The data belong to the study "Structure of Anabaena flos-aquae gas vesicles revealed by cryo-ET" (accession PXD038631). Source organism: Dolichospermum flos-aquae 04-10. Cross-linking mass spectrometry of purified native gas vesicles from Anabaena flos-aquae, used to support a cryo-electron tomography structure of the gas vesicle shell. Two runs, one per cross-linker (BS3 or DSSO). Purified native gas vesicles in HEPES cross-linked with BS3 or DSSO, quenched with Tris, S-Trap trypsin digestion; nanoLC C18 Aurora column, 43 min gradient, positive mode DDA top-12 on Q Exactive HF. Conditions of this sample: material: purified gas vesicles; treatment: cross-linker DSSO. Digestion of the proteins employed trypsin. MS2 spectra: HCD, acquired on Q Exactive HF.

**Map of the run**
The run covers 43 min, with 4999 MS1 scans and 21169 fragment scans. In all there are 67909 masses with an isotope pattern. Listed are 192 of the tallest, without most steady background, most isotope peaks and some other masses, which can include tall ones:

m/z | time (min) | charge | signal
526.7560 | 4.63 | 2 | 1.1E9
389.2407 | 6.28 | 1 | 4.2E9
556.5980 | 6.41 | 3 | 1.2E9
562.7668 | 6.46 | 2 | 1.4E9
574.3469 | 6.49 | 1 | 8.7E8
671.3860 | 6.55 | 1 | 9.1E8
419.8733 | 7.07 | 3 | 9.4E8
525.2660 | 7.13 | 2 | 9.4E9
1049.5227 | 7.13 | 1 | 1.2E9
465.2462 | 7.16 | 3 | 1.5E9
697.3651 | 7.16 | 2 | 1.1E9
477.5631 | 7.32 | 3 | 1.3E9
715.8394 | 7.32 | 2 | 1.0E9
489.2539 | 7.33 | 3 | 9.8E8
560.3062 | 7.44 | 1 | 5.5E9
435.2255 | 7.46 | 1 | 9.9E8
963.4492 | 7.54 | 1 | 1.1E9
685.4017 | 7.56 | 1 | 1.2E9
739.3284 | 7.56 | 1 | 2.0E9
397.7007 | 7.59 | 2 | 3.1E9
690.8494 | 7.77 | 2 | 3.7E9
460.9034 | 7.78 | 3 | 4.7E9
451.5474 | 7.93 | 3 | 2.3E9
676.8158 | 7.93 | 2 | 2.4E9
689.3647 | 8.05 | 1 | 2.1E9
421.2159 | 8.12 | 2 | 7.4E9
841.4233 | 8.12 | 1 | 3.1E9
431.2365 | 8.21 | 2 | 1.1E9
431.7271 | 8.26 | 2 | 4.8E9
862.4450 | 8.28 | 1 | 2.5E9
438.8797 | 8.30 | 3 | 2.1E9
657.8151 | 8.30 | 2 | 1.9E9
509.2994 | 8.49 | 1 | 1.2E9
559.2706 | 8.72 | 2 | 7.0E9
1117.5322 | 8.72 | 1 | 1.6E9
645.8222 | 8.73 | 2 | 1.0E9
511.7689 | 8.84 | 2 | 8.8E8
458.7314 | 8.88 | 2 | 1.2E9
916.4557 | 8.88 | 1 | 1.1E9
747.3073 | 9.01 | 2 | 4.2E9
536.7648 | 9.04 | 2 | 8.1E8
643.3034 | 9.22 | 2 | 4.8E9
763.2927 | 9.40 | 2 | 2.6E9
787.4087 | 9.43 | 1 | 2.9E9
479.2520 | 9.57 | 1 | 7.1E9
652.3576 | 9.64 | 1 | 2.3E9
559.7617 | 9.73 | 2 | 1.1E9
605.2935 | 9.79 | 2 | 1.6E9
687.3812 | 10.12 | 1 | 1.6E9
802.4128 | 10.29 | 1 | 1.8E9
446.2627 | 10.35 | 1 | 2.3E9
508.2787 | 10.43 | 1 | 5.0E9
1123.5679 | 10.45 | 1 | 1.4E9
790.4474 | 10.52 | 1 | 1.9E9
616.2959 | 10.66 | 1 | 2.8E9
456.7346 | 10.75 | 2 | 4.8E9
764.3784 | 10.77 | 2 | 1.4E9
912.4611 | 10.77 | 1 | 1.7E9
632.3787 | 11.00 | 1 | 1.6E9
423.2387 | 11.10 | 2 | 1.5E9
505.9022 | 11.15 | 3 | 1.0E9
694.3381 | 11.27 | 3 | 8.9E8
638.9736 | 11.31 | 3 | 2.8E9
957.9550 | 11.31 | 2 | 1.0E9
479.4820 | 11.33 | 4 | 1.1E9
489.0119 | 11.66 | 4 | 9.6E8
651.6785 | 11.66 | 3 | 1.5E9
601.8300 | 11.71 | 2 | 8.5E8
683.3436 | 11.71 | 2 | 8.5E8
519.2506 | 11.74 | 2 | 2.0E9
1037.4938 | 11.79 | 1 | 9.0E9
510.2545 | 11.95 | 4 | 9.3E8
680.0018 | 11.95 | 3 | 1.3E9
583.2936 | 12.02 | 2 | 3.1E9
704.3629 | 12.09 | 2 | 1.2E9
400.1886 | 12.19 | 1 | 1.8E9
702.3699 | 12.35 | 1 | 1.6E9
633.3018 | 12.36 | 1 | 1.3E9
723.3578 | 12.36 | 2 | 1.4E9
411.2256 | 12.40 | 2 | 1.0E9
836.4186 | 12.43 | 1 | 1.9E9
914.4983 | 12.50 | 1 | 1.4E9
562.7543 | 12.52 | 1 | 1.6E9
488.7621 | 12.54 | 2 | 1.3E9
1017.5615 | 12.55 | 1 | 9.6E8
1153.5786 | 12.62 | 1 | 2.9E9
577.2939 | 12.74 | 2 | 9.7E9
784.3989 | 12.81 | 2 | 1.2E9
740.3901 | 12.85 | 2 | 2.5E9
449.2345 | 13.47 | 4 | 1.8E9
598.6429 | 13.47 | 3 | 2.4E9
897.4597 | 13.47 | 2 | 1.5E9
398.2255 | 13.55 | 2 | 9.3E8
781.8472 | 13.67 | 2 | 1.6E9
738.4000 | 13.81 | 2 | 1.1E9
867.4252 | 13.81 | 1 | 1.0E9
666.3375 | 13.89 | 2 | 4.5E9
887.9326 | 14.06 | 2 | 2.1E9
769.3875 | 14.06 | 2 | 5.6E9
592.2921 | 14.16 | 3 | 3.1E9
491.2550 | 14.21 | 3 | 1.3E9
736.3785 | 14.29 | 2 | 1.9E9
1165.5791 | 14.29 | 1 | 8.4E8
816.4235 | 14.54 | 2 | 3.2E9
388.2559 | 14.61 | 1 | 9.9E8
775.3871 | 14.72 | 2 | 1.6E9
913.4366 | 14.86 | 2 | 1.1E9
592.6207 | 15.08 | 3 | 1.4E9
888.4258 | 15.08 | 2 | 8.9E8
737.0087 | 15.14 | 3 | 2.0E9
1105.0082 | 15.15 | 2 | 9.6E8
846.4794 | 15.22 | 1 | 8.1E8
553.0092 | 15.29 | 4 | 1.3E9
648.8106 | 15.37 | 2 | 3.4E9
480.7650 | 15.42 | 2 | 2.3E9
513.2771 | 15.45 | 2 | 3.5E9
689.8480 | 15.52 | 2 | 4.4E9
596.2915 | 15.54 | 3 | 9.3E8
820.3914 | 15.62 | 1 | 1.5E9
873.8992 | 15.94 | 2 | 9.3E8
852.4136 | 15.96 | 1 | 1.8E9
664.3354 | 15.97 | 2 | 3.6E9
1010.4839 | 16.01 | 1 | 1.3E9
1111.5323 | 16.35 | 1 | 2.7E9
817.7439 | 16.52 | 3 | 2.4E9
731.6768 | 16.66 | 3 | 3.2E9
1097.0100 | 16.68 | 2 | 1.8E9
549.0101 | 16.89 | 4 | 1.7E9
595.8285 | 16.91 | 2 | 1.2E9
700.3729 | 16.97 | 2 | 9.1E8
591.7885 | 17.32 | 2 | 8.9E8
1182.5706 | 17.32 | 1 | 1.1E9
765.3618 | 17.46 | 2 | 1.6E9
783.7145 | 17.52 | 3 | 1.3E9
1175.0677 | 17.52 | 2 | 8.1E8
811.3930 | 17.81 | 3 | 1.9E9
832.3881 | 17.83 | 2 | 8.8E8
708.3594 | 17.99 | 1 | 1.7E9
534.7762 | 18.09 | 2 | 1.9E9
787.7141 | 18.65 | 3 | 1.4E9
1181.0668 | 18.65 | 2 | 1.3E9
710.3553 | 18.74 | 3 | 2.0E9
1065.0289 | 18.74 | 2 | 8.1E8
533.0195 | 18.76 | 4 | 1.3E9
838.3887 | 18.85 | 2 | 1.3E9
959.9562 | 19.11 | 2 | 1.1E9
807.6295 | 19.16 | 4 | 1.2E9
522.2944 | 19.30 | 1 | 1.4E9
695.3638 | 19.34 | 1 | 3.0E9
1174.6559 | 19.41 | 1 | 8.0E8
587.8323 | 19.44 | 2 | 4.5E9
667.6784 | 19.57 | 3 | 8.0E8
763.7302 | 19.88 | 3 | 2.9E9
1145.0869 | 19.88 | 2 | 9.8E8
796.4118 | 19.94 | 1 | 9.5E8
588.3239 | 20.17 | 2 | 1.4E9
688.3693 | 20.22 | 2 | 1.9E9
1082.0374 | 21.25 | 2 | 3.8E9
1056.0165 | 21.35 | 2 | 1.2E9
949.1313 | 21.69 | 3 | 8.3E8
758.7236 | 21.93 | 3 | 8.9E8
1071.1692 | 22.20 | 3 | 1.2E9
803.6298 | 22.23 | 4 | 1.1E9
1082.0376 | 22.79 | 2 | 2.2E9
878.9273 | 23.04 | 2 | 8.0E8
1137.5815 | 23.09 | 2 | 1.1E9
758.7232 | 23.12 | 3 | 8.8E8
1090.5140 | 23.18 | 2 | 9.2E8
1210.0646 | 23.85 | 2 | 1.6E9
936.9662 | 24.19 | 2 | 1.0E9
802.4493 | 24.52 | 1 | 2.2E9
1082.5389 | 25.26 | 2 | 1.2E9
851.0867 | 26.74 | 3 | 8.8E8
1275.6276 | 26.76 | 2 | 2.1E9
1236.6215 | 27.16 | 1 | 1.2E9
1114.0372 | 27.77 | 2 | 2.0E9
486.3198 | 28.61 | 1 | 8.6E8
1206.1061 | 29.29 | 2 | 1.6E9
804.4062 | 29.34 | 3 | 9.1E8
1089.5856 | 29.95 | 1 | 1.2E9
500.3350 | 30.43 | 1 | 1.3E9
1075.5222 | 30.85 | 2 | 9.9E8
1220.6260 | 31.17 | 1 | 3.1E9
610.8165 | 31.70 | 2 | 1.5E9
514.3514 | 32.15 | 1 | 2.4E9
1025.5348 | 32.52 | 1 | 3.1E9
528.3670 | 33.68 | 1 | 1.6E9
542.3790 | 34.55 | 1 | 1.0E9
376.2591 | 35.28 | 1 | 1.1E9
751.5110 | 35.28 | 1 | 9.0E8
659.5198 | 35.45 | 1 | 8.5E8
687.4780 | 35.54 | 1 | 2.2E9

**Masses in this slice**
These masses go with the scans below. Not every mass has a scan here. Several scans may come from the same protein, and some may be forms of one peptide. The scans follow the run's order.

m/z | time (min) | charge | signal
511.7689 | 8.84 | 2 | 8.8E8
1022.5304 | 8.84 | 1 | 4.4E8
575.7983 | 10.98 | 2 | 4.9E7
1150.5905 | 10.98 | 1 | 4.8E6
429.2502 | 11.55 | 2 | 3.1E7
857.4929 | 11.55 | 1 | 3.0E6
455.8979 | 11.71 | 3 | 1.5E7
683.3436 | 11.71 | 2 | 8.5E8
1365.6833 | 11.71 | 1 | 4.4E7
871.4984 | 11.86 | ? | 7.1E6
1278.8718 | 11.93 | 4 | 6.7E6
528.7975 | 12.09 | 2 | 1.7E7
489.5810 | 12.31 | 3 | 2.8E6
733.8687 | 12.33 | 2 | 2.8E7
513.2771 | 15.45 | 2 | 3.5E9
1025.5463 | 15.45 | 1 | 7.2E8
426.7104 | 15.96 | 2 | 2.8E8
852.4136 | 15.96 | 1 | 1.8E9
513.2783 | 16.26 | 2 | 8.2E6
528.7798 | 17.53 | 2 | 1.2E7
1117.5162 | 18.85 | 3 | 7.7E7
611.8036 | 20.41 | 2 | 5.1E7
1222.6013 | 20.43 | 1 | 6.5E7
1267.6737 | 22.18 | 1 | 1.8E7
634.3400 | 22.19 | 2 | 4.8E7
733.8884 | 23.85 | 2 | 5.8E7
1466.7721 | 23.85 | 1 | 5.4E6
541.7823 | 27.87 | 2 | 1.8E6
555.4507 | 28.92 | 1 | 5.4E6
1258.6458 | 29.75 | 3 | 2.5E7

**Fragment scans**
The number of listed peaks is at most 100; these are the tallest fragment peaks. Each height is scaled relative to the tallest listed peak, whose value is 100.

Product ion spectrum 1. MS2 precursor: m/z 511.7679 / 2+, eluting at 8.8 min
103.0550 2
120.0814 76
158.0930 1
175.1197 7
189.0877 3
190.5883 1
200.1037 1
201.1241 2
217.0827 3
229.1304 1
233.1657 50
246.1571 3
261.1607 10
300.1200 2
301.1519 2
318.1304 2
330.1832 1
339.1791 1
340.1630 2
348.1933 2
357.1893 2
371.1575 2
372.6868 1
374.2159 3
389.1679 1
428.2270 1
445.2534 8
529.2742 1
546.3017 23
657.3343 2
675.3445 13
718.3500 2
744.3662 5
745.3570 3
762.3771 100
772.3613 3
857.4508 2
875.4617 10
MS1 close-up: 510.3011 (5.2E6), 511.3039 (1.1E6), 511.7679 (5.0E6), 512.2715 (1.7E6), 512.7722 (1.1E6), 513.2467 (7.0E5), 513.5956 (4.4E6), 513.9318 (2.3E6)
Peptide matches:
1) FLSETAQAR (99%)
From: Gas vesicle protein GvpC (gvpC, A0ACC7S114)
Marked peaks:
y1	175.1197
y2	246.1571
y3	374.2159
y4	445.2534
y5	546.3017
y6	675.3445
y7	762.3771
y8	875.4617
b2	261.1607
b3	348.1933
y1-NH3	158.0930
y2-NH3	229.1304
y3-NH3	357.1893
y4-NH3	428.2270
y5-NH3	529.2742
y6-H2O	657.3343
y7-H2O	744.3662
y7-NH3	745.3570
y7-H2O^2	372.6868
y8-H2O	857.4508
b3-H2O	330.1832
a2	233.1657
int SE-CO	189.0877
int AQ	200.1037
int LS	201.1241
int SE	217.0827
int SET-H2O	300.1200
int TAQ	301.1519
int SET	318.1304
int SETA	389.1679
imm F	120.0814

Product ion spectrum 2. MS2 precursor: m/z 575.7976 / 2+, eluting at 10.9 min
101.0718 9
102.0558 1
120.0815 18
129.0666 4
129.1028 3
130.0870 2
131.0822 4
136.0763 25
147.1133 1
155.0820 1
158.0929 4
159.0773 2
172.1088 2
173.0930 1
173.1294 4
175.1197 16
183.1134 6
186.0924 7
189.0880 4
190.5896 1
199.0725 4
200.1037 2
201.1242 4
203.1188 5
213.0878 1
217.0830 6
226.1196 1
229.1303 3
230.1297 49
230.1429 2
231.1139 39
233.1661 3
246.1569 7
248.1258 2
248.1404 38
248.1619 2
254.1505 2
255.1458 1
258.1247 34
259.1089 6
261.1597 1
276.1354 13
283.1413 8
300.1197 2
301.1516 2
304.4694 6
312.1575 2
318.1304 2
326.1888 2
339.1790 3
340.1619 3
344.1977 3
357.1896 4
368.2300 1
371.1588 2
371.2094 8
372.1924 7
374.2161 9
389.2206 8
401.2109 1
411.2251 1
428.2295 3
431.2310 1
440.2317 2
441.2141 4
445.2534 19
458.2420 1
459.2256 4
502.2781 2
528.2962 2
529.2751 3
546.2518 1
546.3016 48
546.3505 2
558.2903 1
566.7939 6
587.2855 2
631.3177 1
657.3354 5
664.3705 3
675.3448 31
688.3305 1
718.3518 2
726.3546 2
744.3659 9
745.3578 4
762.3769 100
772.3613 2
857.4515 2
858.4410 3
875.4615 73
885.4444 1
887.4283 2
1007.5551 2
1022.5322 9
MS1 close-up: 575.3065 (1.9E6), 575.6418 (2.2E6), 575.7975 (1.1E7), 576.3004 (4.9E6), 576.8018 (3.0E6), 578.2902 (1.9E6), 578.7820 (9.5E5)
Relative to scan 1, the neutral mass is about 128.06 Da heavier. Recurring here: that scan's y1, y2, y3, y4, y5, y6, y7 and y8. Moved by the same mass: that scan's b2 to 389.2206 (b3 here).
Peptide matches:
1) QFLSETAQAR (99%)
From: Gas vesicle protein GvpC (gvpC, A0ACC7S114)
Marked peaks:
y1	175.1197
y2	246.1569
y3	374.2161
y4	445.2534
y5	546.3016
y6	675.3448
y7	762.3769
y8	875.4615
y9	1022.5322
b2	276.1354
b3	389.2206
y1-NH3	158.0929
y2-NH3	229.1303
y3-NH3	357.1896
y4-NH3	428.2295
y5-H2O	528.2962
y5-NH3	529.2751
y6-H2O	657.3354
y7-H2O	744.3659
y7-NH3	745.3578
y8-H2O	857.4515
y8-NH3	858.4410
b2-H2O	258.1247
b2-NH3	259.1089
b3-H2O	371.2094
b3-NH3	372.1924
b4-H2O	458.2420
b4-NH3	459.2256
b5-H2O	587.2855
b6-H2O	688.3305
b8-H2O	887.4283
a1	101.0718
a2	248.1404
prec-H2O^2	566.7939
int TA-H2O	155.0820
int AQ-CO	172.1088
int TA	173.0930
int LS-CO	173.1294
int LS-H2O	183.1134
int SE-CO	189.0880
int SE-H2O	199.0725
int AQ	200.1037
int LS	201.1242
int SE	217.0830
int FL-CO	233.1661
int FL	261.1597
int TAQ-H2O	283.1413
int SET-H2O	300.1197
int TAQ	301.1516
int SET	318.1304
imm E	102.0558
imm F	120.0815

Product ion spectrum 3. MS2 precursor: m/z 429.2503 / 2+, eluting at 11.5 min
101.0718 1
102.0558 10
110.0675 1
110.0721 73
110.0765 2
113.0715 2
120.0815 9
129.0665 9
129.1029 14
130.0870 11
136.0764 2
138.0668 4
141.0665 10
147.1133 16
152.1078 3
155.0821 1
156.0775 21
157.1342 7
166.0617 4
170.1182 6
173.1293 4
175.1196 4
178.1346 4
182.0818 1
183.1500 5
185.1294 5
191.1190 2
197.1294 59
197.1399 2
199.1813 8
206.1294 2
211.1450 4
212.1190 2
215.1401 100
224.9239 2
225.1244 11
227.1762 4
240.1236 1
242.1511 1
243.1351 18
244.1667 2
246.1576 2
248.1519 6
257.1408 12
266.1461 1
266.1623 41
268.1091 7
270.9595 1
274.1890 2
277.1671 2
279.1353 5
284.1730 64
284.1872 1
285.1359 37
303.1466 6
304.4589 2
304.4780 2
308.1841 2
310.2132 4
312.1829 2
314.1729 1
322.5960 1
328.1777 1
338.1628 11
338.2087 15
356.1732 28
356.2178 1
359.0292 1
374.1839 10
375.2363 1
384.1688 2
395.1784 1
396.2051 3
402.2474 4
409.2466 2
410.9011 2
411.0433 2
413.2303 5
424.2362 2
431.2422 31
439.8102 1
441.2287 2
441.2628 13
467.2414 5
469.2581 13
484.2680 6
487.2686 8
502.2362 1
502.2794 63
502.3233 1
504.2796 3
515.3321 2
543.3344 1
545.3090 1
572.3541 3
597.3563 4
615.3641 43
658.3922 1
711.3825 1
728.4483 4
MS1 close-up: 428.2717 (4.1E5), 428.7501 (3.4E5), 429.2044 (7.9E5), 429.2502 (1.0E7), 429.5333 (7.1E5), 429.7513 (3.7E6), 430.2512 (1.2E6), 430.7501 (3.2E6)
Peptide matches:
1) ELLAFHK (99%)
From: Gas vesicle protein GvpC (gvpC, A0ACC7S114)
Marked peaks:
y1	147.1133
y2	284.1730
y3	431.2422
y4	502.2794
y5	615.3641
y5^2	308.1841
y6	728.4483
b2	243.1351
b3	356.2178
b6	711.3825
y1-H2O	129.1029
y1-NH3	130.0870
y2-H2O	266.1623
y3-H2O	413.2303
y4-H2O	484.2680
b2-H2O	225.1244
b3-H2O	338.2087
b4-H2O	409.2466
a1	102.0558
a2	215.1401
int LA-CO	157.1342
int LA	185.1294
int LL-CO	199.1813
int LL	227.1762
int FH-CO	257.1408
int FH	285.1359
int AFH	356.1732
int LAFH	469.2581
imm H	110.0721
imm F	120.0815

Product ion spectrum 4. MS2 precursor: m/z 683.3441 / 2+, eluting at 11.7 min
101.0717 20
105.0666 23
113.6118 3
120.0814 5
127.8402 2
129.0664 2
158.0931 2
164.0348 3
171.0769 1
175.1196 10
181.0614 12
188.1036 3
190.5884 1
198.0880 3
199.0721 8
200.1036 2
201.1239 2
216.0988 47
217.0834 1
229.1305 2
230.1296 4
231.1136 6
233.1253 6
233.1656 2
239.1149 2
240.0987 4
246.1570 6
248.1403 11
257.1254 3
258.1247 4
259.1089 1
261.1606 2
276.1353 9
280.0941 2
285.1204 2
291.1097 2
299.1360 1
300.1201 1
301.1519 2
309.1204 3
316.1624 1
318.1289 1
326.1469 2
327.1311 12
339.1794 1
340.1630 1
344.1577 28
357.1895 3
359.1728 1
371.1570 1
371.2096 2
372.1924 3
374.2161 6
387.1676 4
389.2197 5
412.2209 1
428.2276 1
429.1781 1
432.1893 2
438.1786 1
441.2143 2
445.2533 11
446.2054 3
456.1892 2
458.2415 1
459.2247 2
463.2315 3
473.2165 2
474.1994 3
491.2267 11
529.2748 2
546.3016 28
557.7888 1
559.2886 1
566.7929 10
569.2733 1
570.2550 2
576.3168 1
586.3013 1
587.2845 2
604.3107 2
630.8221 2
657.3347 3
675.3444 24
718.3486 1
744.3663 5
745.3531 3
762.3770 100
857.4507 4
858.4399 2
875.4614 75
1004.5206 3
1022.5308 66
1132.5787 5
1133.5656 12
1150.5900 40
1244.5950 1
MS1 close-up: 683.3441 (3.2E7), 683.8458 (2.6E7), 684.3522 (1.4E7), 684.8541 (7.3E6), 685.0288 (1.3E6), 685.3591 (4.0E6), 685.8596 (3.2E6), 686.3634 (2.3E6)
Against scan 2, this peptide measures about 215.09 Da heavier. The peaks in common include scan 2's y2, y3, y4, y5, y6, y7, y8 and y9. Shifted by that mass: that scan's b2 to 491.2267 (b4 here), b3 to 604.3107 (b5 here).
Peptide matches:
1) SQQFLSETAQAR (99%)
From: Gas vesicle protein GvpC (gvpC, A0ACC7S114)
Marked peaks:
y1	175.1196
y2	246.1570
y3	374.2161
y4	445.2533
y5	546.3016
y6	675.3444
y7	762.3770
y8	875.4614
y9	1022.5308
y10	1150.5900
b2	216.0988
b3	344.1577
b4	491.2267
b5	604.3107
y1-NH3	158.0931
y2-NH3	229.1305
y3-NH3	357.1895
y4-NH3	428.2276
y5-NH3	529.2748
y6-H2O	657.3347
y7-H2O	744.3663
y7-NH3	745.3531
y8-H2O	857.4507
y8-NH3	858.4399
y9-H2O	1004.5206
y10-H2O	1132.5787
y10-NH3	1133.5656
y10-H2O^2	566.7929
y11-H2O^2	630.8221
b2-H2O	198.0880
b2-NH3	199.0721
b3-H2O	326.1469
b3-NH3	327.1311
b4-H2O	473.2165
b4-NH3	474.1994
b5-H2O	586.3013
b5-NH3	587.2845
a2	188.1036
a3	316.1624
a4	463.2315
a5	576.3168
int AQ	200.1036
int LS	201.1239
int SE	217.0834
int FL-CO	233.1656
int QF-CO	248.1403
int QQ	257.1254
int FL	261.1606
int QF	276.1353
int SET-H2O	300.1201
int TAQ	301.1519
int SET	318.1289
int TAQA	372.1924
int QFL	389.2197
imm Q	101.0717
imm F	120.0814

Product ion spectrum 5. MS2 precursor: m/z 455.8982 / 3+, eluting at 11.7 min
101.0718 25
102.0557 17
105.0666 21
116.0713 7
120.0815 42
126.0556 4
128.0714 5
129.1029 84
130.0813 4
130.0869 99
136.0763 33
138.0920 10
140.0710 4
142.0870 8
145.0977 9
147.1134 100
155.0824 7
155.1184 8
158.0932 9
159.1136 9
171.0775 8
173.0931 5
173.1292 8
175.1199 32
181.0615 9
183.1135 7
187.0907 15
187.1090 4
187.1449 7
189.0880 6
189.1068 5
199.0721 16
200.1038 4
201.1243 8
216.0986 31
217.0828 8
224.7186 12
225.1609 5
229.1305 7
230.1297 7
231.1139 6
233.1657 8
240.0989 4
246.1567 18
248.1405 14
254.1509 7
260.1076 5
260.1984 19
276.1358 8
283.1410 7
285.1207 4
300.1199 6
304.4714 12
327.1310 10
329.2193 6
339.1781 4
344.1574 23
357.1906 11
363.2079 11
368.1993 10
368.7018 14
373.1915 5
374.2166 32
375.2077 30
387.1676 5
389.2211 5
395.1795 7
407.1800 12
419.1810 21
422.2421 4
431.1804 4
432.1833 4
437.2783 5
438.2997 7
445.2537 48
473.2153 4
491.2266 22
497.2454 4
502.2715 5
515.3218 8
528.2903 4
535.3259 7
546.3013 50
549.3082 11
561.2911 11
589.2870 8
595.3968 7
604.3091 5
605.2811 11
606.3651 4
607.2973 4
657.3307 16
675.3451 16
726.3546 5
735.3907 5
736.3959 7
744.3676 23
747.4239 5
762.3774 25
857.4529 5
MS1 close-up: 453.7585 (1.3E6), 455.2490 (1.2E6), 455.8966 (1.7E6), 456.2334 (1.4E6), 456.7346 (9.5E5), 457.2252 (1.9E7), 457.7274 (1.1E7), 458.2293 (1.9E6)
The same neutral mass as scan 4, in a different charge state and at about the same time. The peaks in common include that scan's b5, y1, y2, y3, y4, y5, y6 and y7.
Peptide matches:
1) SQQFLSETAQAR (99%)
From: Gas vesicle protein GvpC (gvpC, A0ACC7S114)
Marked peaks:
y1	175.1199
y2	246.1567
y3	374.2166
y4	445.2537
y5	546.3013
y6	675.3451
y7	762.3774
b2	216.0986
b3	344.1574
b4	491.2266
b5	604.3091
y1-NH3	158.0932
y2-NH3	229.1305
y3-NH3	357.1906
y5-H2O	528.2903
y6-H2O	657.3307
y7-H2O	744.3676
y8-H2O	857.4529
b2-NH3	199.0721
b3-NH3	327.1310
b4-H2O	473.2153
int QFL	389.2211
imm Q	101.0718
imm E	102.0557
imm F	120.0815

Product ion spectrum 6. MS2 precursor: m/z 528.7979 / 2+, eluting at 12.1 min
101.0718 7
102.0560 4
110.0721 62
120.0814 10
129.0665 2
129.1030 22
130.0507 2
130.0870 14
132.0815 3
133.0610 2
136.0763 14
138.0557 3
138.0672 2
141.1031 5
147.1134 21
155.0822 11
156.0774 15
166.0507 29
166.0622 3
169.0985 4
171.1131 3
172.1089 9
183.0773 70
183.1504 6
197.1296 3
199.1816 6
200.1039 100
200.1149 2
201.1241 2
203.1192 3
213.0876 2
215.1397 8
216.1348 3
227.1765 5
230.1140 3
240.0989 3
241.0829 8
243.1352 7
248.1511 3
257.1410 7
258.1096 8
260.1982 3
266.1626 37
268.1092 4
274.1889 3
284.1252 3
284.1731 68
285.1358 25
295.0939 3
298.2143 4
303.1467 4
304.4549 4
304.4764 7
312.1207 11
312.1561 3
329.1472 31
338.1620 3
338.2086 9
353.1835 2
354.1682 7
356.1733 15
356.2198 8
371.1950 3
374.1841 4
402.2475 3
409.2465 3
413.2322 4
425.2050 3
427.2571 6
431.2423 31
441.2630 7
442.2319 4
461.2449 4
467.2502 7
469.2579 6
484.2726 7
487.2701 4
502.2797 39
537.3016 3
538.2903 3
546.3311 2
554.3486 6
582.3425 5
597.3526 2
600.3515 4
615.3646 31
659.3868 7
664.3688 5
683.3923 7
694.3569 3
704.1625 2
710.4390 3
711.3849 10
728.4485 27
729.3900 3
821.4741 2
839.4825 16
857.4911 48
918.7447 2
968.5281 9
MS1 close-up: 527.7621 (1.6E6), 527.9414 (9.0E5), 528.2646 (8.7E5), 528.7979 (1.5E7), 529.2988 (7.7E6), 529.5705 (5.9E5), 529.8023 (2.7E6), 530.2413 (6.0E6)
Compared with scan 3, the neutral mass is about 199.10 Da heavier. The peaks in common include scan 3's y1, y2, y3, y4, y5 and y6. Shifted by that mass: that scan's b2 to 442.2319 (b4 here).
Peptide matches:
1) AQELLAFHK (99%)
From: Gas vesicle protein GvpC (gvpC, A0ACC7S114)
Marked peaks:
y1	147.1134
y2	284.1731
y3	431.2423
y4	502.2797
y5	615.3646
y6	728.4485
y7	857.4911
b2	200.1039
b3	329.1472
b4	442.2319
y1-H2O	129.1030
y1-NH3	130.0870
y2-H2O	266.1626
y3-H2O	413.2322
y7-H2O	839.4825
y8-NH3	968.5281
y8-H2O^2	484.2726
b2-NH3	183.0773
b3-NH3	312.1207
b4-NH3	425.2050
b5-H2O	537.3016
b5-NH3	538.2903
a2	172.1089
int LL-CO	199.1816
int EL-CO	215.1397
int LL	227.1765
int QE-CO	230.1140
int QE-H2O	240.0989
int EL	243.1352
int FH-CO	257.1410
int QE	258.1096
int FH	285.1358
int LLA	298.2143
int ELL-H2O	338.2086
int QEL-H2O	353.1835
int AFH	356.1733
int ELL	356.2198
int QEL	371.1950
int ELLA	427.2571
int LAFH	469.2579
imm Q	101.0718
imm E	102.0560
imm H	110.0721
imm F	120.0814

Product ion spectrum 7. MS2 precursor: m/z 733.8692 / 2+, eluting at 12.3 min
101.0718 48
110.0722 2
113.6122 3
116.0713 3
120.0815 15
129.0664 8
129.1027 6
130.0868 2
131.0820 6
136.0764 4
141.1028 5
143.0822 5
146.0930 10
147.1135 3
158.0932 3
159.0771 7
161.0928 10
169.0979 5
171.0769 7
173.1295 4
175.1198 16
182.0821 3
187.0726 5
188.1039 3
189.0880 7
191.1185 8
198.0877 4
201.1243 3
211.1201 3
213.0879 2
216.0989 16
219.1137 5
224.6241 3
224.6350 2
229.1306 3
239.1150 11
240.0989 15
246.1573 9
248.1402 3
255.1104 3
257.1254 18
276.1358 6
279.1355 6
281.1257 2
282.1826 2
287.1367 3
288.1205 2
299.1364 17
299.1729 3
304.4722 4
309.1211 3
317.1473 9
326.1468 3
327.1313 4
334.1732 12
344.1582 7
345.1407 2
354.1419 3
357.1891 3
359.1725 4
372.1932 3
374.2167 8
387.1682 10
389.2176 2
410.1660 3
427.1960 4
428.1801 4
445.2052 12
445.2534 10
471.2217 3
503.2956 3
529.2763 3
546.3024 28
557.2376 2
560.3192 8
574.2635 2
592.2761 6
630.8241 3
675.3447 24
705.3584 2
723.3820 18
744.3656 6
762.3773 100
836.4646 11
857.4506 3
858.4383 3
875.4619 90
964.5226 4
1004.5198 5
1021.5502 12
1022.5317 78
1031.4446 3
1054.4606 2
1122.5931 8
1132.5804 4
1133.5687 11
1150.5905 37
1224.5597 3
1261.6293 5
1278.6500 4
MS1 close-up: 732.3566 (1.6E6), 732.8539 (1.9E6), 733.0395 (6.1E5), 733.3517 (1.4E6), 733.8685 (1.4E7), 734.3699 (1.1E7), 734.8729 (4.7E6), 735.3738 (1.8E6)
Against scan 4, this peptide measures about 101.05 Da heavier. Recurring here: that scan's y3, y4, y5, y6, y7, y8, y9 and y10. Shifted by that mass: scan 4's b2 to 317.1473 (b3 here), b3 to 445.2052 (b4 here), b4 to 592.2761 (b5 here), b5 to 705.3584 (b6 here).
Peptide matches:
1) TSQQFLSETAQAR (99%)
From: Gas vesicle protein GvpC (gvpC, A0ACC7S114)
Marked peaks:
y1	175.1198
y2	246.1573
y3	374.2167
y4	445.2534
y5	546.3024
y6	675.3447
y7	762.3773
y8	875.4619
y9	1022.5317
y10	1150.5905
y11	1278.6500
b2	189.0880
b3	317.1473
b4	445.2052
b5	592.2761
b6	705.3584
y1-NH3	158.0932
y2-NH3	229.1306
y3-NH3	357.1891
y5-NH3	529.2763
y7-H2O	744.3656
y8-H2O	857.4506
y8-NH3	858.4383
y9-H2O	1004.5198
y10-H2O	1132.5804
y10-NH3	1133.5687
y11-NH3	1261.6293
y11-H2O^2	630.8241
b2-H2O	171.0769
b3-H2O	299.1364
b4-H2O	427.1960
b4-NH3	428.1801
b5-H2O	574.2635
a2	161.0928
int LS-CO	173.1295
int SQ-CO	188.1039
int SQ-H2O	198.0877
int LS	201.1243
int SQ	216.0989
int QF-CO	248.1402
int QQ	257.1254
int QF	276.1358
int SQQ-H2O	326.1468
int SQQ	344.1582
int QFL	389.2176
imm Q	101.0718
imm F	120.0815

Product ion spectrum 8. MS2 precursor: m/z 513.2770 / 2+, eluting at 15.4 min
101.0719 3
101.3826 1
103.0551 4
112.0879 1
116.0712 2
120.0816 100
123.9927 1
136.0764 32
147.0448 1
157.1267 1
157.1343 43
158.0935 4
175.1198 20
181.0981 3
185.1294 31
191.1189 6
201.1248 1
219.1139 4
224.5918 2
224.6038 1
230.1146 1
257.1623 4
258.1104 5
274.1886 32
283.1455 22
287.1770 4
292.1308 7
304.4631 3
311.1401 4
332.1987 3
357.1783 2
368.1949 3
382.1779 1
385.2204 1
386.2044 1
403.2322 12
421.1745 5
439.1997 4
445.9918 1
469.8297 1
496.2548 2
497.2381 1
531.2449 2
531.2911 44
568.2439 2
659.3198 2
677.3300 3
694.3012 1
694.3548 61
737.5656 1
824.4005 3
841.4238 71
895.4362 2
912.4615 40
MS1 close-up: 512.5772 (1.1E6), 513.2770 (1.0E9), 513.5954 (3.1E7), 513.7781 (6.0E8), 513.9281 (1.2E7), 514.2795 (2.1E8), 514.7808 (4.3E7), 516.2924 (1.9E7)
Peptide matches:
1) LAFYQEVR (99%)
From: Gas vesicle protein GvpC (gvpC, A0ACC7S114)
Marked peaks:
y1	175.1198
y2	274.1886
y3	403.2322
y4	531.2911
y5	694.3548
y6	841.4238
y7	912.4615
b2	185.1294
b3	332.1987
y1-NH3	158.0935
y2-NH3	257.1623
y3-H2O	385.2204
y3-NH3	386.2044
y5-NH3	677.3300
y6-NH3	824.4005
y7-NH3	895.4362
a2	157.1343
int AF-CO	191.1189
int AF	219.1139
int QE-CO	230.1146
int QE	258.1104
int FY-CO	283.1455
int YQ	292.1308
int FY	311.1401
int QEV	357.1783
int AFY	382.1779
int YQE	421.1745
int FYQ	439.1997
int FYQE	568.2439
imm Q	101.0719
imm R-NH3	112.0879
imm F	120.0816
imm Y	136.0764

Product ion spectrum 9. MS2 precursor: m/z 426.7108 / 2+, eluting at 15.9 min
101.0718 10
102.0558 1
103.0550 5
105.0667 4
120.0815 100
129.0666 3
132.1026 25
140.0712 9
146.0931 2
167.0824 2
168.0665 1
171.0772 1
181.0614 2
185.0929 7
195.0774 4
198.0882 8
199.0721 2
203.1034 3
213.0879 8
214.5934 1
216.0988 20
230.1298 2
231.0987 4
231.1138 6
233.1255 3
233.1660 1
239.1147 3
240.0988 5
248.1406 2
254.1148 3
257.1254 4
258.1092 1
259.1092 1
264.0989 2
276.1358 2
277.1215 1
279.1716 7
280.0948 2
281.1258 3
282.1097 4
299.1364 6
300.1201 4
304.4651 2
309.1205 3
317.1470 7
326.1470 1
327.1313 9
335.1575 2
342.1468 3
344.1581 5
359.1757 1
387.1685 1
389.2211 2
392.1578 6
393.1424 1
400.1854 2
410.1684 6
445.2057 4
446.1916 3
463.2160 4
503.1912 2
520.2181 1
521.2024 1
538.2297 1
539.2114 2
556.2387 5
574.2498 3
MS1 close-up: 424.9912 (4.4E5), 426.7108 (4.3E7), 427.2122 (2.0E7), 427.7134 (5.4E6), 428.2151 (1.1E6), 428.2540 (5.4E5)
Peptide matches:
1) ETSQQFL (90%)
From: Gas vesicle protein GvpC (gvpC, A0ACC7S114)
Marked peaks:
y1	132.1026
y2	279.1716
b2	231.0987
b4	446.1916
b5	574.2498
y3-H2O	389.2211
b2-H2O	213.0879
b3-H2O	300.1201
b5-H2O	556.2387
a1	102.0558
a2	203.1034
int SQ-H2O	198.0882
int SQ	216.0988
int QF-CO	248.1406
int QQ	257.1254
int QF	276.1358
int TSQ-H2O	299.1364
int TSQ	317.1470
int SQQ-H2O	326.1470
int SQQ	344.1581
int TSQQ	445.2057
imm Q	101.0718
imm F	120.0815

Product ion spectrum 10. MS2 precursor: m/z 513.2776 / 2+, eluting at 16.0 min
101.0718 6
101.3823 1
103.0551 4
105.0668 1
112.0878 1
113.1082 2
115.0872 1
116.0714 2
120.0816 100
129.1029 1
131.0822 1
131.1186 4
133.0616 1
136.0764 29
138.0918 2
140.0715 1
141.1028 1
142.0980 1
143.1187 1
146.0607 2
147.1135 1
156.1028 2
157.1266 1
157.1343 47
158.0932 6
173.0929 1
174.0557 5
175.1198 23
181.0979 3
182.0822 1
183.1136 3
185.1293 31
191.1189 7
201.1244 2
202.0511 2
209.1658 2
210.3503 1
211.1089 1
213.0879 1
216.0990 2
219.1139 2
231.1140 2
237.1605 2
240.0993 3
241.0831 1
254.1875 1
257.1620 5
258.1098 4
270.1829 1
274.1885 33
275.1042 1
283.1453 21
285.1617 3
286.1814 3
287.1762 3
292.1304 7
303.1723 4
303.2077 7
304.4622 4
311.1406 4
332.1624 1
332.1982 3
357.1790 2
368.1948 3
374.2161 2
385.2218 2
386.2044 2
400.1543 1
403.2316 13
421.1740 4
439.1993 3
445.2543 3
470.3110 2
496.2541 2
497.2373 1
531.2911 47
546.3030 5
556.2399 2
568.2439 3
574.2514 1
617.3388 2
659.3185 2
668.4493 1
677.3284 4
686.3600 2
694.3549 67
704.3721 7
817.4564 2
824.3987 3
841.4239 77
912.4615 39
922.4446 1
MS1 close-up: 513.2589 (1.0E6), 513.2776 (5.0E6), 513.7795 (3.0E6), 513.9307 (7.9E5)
The same precursor as scan 8. Shared peaks include that scan's b3, y1, y2, y3, y4, y5, y6 and y7.
Peptide matches:
1) LAFYQEVR (99%)
From: Gas vesicle protein GvpC (gvpC, A0ACC7S114)
Marked peaks:
y1	175.1198
y2	274.1885
y3	403.2316
y4	531.2911
y5	694.3549
y6	841.4239
y7	912.4615
b2	185.1293
b3	332.1982
y1-NH3	158.0932
y2-NH3	257.1620
y3-H2O	385.2218
y3-NH3	386.2044
y5-NH3	677.3284
y6-NH3	824.3987
a2	157.1343
int AF-CO	191.1189
int AF	219.1139
int QE-H2O	240.0993
int QE	258.1098
int FY-CO	283.1453
int YQ	292.1304
int FY	311.1406
int QEV	357.1790
int YQE	421.1740
int FYQ	439.1993
int FYQE	568.2439
imm Q	101.0718
imm R-NH3	112.0878
imm F	120.0816
imm Y	136.0764

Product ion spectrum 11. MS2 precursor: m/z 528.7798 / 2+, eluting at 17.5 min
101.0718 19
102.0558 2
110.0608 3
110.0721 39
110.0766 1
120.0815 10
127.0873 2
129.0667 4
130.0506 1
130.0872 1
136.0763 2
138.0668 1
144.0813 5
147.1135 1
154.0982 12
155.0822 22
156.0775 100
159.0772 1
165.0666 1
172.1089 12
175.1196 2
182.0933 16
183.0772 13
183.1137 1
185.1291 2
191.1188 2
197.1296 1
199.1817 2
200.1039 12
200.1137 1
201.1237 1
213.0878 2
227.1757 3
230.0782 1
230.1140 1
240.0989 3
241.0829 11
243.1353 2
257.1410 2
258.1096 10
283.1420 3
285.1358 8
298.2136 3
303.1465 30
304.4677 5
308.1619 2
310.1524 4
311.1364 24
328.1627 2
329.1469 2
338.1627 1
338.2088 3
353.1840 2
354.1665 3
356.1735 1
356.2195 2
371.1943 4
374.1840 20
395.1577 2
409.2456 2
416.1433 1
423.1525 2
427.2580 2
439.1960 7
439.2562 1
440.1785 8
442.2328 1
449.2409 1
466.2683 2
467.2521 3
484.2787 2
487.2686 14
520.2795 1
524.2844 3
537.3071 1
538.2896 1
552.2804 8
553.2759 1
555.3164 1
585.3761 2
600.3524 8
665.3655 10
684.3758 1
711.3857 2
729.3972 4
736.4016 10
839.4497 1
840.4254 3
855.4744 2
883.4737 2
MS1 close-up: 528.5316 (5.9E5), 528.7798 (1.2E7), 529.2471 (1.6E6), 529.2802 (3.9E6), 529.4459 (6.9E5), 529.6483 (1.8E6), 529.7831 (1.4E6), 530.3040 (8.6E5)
Peptide matches:
1) QAQELLAFH (99%)
From: Gas vesicle protein GvpC (gvpC, A0ACC7S114)
Marked peaks:
y1	156.0775
y2	303.1465
y3	374.1840
y4	487.2686
y5	600.3524
y6	729.3972
b2	200.1039
b3	328.1627
y1-H2O	138.0668
y2-H2O	285.1358
y3-H2O	356.1735
y6-H2O	711.3857
y7-H2O	839.4497
y7-NH3	840.4254
b2-H2O	182.0933
b2-NH3	183.0772
b3-H2O	310.1524
b3-NH3	311.1364
b4-H2O	439.1960
b4-NH3	440.1785
b5-H2O	552.2804
b6-H2O	665.3655
b7-H2O	736.4016
b8-H2O	883.4737
a1	101.0718
a2	172.1089
int LA	185.1291
int LL-CO	199.1817
int LL	227.1757
int QE-CO	230.1140
int QE-H2O	240.0989
int EL	243.1353
int QE	258.1096
int LLA	298.2136
int AQE	329.1469
int ELL-H2O	338.2088
int QEL-H2O	353.1840
int ELL	356.2195
int QEL	371.1943
int ELLA	427.2580
int AQEL	442.2328
int QELL	484.2787
imm E	102.0558
imm H	110.0721
imm F	120.0815

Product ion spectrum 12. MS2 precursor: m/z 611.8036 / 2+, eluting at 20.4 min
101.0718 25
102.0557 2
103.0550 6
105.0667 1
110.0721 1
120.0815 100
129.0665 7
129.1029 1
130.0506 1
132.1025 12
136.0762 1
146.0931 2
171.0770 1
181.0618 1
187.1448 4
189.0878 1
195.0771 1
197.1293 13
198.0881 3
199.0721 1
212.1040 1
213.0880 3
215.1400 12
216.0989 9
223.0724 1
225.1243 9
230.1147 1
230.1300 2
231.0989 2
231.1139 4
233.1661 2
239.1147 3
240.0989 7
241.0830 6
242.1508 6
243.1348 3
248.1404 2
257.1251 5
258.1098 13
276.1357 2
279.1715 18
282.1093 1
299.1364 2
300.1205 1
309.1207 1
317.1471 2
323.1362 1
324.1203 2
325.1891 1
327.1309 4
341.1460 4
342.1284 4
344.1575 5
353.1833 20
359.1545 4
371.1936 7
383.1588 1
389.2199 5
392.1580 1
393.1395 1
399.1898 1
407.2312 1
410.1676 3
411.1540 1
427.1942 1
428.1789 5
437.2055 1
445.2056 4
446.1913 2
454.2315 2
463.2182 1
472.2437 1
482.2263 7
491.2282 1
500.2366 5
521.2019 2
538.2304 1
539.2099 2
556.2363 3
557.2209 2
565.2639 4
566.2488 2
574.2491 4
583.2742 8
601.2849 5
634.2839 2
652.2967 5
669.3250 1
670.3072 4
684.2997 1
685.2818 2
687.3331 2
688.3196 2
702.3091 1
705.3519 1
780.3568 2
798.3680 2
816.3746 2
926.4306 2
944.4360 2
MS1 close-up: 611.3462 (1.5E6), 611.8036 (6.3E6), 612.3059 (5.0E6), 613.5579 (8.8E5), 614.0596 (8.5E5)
Compared with scan 9, this peptide measures about 370.19 Da heavier. The peaks in common include scan 9's y1 and y2. Moved by the same mass: that scan's b2 to 601.2849 (b5 here), b4 to 816.3746 (b7 here), b5 to 944.4360 (b8 here).
Peptide matches:
1) ELQETSQQFL (99%)
From: Gas vesicle protein GvpC (gvpC, A0ACC7S114)
Marked peaks:
y1	132.1025
y2	279.1715
y3	407.2312
b2	243.1348
b3	371.1936
b4	500.2366
b5	601.2849
b6	688.3196
b7	816.3746
b8	944.4360
y3-H2O	389.2199
b2-H2O	225.1243
b3-H2O	353.1833
b4-H2O	482.2263
b5-H2O	583.2742
b6-H2O	670.3072
b7-H2O	798.3680
b8-H2O	926.4306
a1	102.0557
a2	215.1400
a4	472.2437
int TS-H2O	171.0770
int TS	189.0878
int SQ-H2O	198.0881
int ET-H2O	213.0880
int SQ	216.0989
int QE-CO	230.1147
int ET	231.0989
int QE-H2O	240.0989
int LQ	242.1508
int QF-CO	248.1404
int QQ	257.1251
int QE	258.1098
int QF	276.1357
int TSQ-H2O	299.1364
int TSQ	317.1471
int QET-H2O	341.1460
int SQQ	344.1575
int QET	359.1545
int TSQQ	445.2056
int QETS	446.1913
int SQQF	491.2282
imm Q	101.0718
imm F	120.0815

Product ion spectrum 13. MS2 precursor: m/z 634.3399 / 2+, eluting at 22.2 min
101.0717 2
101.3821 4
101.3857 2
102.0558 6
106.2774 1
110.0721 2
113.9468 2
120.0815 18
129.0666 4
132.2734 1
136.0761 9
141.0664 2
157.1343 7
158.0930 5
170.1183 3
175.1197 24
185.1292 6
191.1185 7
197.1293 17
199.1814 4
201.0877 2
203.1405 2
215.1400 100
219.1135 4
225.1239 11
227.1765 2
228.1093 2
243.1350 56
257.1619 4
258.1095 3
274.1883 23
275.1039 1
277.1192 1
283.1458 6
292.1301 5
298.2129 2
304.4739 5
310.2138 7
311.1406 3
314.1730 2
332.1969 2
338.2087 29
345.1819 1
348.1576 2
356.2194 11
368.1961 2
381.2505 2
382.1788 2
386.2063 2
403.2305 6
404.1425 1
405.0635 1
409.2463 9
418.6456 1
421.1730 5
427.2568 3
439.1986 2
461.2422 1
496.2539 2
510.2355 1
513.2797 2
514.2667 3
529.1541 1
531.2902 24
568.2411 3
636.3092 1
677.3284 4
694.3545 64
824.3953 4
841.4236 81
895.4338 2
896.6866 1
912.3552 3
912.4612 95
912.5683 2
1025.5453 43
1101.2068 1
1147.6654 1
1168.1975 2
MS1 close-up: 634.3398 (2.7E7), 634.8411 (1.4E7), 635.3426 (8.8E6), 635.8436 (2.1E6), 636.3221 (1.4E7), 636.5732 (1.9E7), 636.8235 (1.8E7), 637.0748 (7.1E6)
Compared with scan 10, the neutral mass is about 242.12 Da heavier. Shared peaks include that scan's y1, y2, y3, y4, y5, y6 and y7. Moved by the same mass: scan 10's b2 to 427.2568 (b4 here).
Peptide matches:
1) ELLAFYQEVR (99%)
From: Gas vesicle protein GvpC (gvpC, A0ACC7S114)
Marked peaks:
y1	175.1197
y2	274.1883
y3	403.2305
y4	531.2902
y5	694.3545
y6	841.4236
y7	912.4612
y8	1025.5453
y8^2	513.2797
b2	243.1350
b3	356.2194
b4	427.2568
y1-NH3	158.0930
y2-NH3	257.1619
y3-NH3	386.2063
y4-NH3	514.2667
y5-NH3	677.3284
y6-NH3	824.3953
y7-NH3	895.4338
b2-H2O	225.1239
b3-H2O	338.2087
b4-H2O	409.2463
a1	102.0558
a2	215.1400
int LA-CO	157.1343
int LA	185.1292
int AF-CO	191.1185
int LL-CO	199.1814
int AF	219.1135
int LL	227.1765
int QE	258.1095
int FY-CO	283.1458
int YQ	292.1301
int LLA	298.2129
int FY	311.1406
int LAF	332.1969
int AFY	382.1788
int YQE	421.1730
int FYQ	439.1986
int AFYQ	510.2355
int FYQE	568.2411
imm Q	101.0717
imm F	120.0815
imm Y	136.0761

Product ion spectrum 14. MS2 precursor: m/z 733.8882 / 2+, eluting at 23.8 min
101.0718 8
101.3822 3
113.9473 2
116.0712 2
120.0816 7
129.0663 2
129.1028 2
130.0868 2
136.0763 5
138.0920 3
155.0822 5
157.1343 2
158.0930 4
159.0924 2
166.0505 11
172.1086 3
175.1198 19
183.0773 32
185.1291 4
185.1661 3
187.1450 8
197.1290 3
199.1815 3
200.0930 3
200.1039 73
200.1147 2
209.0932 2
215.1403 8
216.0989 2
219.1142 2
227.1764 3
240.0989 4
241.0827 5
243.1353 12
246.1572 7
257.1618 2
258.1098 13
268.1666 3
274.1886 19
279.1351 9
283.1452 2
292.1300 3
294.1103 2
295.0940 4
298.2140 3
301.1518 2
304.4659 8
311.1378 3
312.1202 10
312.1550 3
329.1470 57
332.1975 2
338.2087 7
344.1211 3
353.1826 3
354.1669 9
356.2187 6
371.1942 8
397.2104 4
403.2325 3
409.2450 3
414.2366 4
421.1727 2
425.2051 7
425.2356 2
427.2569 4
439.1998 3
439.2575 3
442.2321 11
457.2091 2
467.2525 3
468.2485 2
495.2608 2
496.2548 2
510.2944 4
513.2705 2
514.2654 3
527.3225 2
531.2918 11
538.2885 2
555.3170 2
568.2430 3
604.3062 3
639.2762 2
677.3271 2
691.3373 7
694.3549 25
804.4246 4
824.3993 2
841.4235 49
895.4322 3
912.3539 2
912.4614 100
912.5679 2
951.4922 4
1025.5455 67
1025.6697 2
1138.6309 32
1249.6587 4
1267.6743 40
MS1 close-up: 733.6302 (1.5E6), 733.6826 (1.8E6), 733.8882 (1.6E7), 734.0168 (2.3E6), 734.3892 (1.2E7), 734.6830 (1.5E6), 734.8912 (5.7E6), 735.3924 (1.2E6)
Compared with scan 13, this peptide measures about 199.10 Da heavier. The peaks in common include scan 13's y1, y2, y3, y4, y5, y6, y7 and y8. Moved by the same mass: that scan's b2 to 442.2321 (b4 here), b3 to 555.3170 (b5 here).
Peptide matches:
1) AQELLAFYQEVR (99%)
From: Gas vesicle protein GvpC (gvpC, A0ACC7S114)
Marked peaks:
y1	175.1198
y2	274.1886
y3	403.2325
y4	531.2918
y5	694.3549
y6	841.4235
y7	912.4614
y8	1025.5455
y9	1138.6309
y10	1267.6743
b2	200.1039
b3	329.1470
b4	442.2321
b5	555.3170
y1-NH3	158.0930
y2-NH3	257.1618
y4-NH3	514.2654
y5-NH3	677.3271
y6-NH3	824.3993
y7-NH3	895.4322
y10-H2O	1249.6587
b2-NH3	183.0773
b3-H2O	311.1378
b3-NH3	312.1202
b4-NH3	425.2051
b5-NH3	538.2885
a2	172.1086
a3	301.1518
a4	414.2366
a5	527.3225
int LA-CO	157.1343
int LA	185.1291
int LL-CO	199.1815
int EL-CO	215.1403
int AF	219.1142
int LL	227.1764
int QE-H2O	240.0989
int EL	243.1353
int QE	258.1098
int YQ	292.1300
int LLA	298.2140
int LAF	332.1975
int ELL-H2O	338.2087
int QEL-H2O	353.1826
int ELL	356.2187
int QEL	371.1942
int YQE	421.1727
int ELLA	427.2569
int FYQ	439.1998
int LAFY	495.2608
int FYQE	568.2430
imm Q	101.0718
imm F	120.0816
imm Y	136.0763

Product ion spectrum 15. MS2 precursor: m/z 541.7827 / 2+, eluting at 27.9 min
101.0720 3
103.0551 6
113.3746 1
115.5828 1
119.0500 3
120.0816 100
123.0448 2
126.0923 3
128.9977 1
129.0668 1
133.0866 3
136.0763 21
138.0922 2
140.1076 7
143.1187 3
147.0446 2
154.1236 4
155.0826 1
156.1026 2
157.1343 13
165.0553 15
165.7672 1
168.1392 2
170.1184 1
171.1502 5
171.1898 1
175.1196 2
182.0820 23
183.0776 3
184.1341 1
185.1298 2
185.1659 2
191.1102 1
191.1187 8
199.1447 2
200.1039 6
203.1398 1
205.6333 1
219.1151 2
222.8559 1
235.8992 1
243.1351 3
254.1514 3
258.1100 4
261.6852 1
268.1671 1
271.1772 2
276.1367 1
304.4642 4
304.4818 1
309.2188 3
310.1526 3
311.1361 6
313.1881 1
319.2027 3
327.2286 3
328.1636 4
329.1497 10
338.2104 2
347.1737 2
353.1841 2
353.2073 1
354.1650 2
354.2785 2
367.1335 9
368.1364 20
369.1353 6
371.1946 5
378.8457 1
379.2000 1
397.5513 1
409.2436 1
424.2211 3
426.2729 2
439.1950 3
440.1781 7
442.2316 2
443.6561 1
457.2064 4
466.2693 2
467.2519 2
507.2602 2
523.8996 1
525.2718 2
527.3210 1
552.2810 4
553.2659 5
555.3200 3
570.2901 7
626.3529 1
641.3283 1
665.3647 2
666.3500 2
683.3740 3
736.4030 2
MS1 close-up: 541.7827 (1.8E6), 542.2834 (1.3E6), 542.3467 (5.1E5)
Peptide matches:
1) QAQELLAFY (99%)
From: Gas vesicle protein GvpC (gvpC, A0ACC7S114)
Marked peaks:
y1	182.0820
y2	329.1497
y5	626.3529
b2	200.1039
b3	328.1636
b4	457.2064
b5	570.2901
b6	683.3740
b2-NH3	183.0776
b3-H2O	310.1526
b3-NH3	311.1361
b4-H2O	439.1950
b4-NH3	440.1781
b5-H2O	552.2810
b5-NH3	553.2659
b6-H2O	665.3647
b6-NH3	666.3500
b7-H2O	736.4030
a1	101.0720
int LA-CO	157.1343
int LA	185.1298
int AF-CO	191.1187
int AF	219.1151
int EL	243.1351
int QE	258.1100
int QEL-H2O	353.1841
int QEL	371.1946
int AQEL	442.2316
imm F	120.0816
imm Y	136.0763

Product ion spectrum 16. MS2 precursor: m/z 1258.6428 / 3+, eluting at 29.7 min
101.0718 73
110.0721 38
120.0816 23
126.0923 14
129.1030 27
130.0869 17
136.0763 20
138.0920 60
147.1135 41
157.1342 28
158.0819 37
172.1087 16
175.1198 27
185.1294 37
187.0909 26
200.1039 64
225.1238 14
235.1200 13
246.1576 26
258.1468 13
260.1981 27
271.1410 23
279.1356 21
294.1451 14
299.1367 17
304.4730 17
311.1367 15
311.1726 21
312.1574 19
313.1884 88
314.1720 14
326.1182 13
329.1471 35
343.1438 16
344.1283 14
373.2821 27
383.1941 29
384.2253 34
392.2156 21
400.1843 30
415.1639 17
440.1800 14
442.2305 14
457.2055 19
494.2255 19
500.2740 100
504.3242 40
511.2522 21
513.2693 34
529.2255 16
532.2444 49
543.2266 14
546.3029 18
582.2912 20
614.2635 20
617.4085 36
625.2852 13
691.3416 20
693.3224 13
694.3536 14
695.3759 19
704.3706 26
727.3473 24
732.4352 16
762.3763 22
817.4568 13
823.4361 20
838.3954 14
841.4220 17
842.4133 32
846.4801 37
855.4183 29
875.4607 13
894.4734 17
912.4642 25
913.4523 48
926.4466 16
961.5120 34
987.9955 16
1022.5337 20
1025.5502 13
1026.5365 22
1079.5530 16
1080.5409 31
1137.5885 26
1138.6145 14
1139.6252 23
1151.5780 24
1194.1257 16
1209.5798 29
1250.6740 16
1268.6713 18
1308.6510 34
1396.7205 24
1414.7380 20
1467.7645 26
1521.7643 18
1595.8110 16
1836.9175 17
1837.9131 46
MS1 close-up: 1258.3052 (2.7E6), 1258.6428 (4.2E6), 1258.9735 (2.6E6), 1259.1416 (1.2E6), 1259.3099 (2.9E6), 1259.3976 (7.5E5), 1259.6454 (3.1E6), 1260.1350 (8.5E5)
Peptide matches:
1) IAQAEKQAQELLAFHKELQETSQQ(+0.98)FLSETAQAR isolated at M+1 (70%)
2) IAQAEKQAQ(+0.98)ELLAFHKELQETSQQFLSETAQAR isolated at M+1 (5%)
From: Gas vesicle protein GvpC (gvpC, A0ACC7S114), if the peptide is right
Marked peaks (first sequence):
y1	175.1198
y2	246.1576
y5	546.3029
y7	762.3763
y8	875.4607
y9	1022.5337
y10	1151.5780
y16	1837.9131
b2	185.1294
b3	313.1884
b4	384.2253
b5	513.2693
b8-NH3	823.4361
b10-H2O	1079.5530
b10-NH3	1080.5409
a2	157.1342
int AQA	271.1410
int QAE-H2O	311.1367
int QAE	329.1471
int AQAE	400.1843
int AQEL	442.2305
int QAQE	457.2055
imm Q	101.0718
imm H	110.0721
imm F	120.0816

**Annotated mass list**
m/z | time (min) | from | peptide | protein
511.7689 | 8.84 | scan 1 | FLSETAQAR | gvpC
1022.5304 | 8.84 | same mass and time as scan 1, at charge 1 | FLSETAQAR | gvpC
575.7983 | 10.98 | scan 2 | QFLSETAQAR | gvpC
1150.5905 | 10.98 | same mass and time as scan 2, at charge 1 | QFLSETAQAR | gvpC
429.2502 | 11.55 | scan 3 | ELLAFHK | gvpC
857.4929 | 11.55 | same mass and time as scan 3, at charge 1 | ELLAFHK | gvpC
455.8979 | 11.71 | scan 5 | SQQFLSETAQAR | gvpC
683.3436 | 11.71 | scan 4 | SQQFLSETAQAR | gvpC
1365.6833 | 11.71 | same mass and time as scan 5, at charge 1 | SQQFLSETAQAR | gvpC
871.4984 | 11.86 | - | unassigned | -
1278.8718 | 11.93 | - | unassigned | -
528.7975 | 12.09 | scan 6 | AQELLAFHK | gvpC
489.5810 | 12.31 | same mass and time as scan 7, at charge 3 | TSQQFLSETAQAR | gvpC
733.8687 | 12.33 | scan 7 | TSQQFLSETAQAR | gvpC
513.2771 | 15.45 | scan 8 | LAFYQEVR | gvpC
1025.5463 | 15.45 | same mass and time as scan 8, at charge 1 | LAFYQEVR | gvpC
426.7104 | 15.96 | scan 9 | ETSQQFL | gvpC
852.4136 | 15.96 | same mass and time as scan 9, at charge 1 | ETSQQFL | gvpC
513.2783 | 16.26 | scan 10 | LAFYQEVR | gvpC
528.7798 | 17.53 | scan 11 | QAQELLAFH | gvpC
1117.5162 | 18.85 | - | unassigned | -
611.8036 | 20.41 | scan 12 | ELQETSQQFL | gvpC
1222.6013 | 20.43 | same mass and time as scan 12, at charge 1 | ELQETSQQFL | gvpC
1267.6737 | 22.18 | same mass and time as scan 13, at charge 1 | ELLAFYQEVR | gvpC
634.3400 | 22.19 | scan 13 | ELLAFYQEVR | gvpC
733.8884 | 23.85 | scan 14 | AQELLAFYQEVR | gvpC
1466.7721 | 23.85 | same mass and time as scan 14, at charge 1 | AQELLAFYQEVR | gvpC
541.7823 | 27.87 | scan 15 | QAQELLAFY | gvpC
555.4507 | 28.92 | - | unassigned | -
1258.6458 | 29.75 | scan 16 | IAQAEKQAQELLAFHKELQETSQQ(+0.98)FLSETAQAR isolated at M+1 (uncertain) | gvpC, if the peptide is right

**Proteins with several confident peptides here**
- Scans 1, 2, 3, 4, 5, 6, 7, 8, 9, 10, 11, 12, 13, 14 and 15: 13 peptides of Gas vesicle protein GvpC (gvpC, A0ACC7S114). These scans cover residues 57-70, 77-96 and 110-122 of its 193 residues. Scan 16 may belong here too.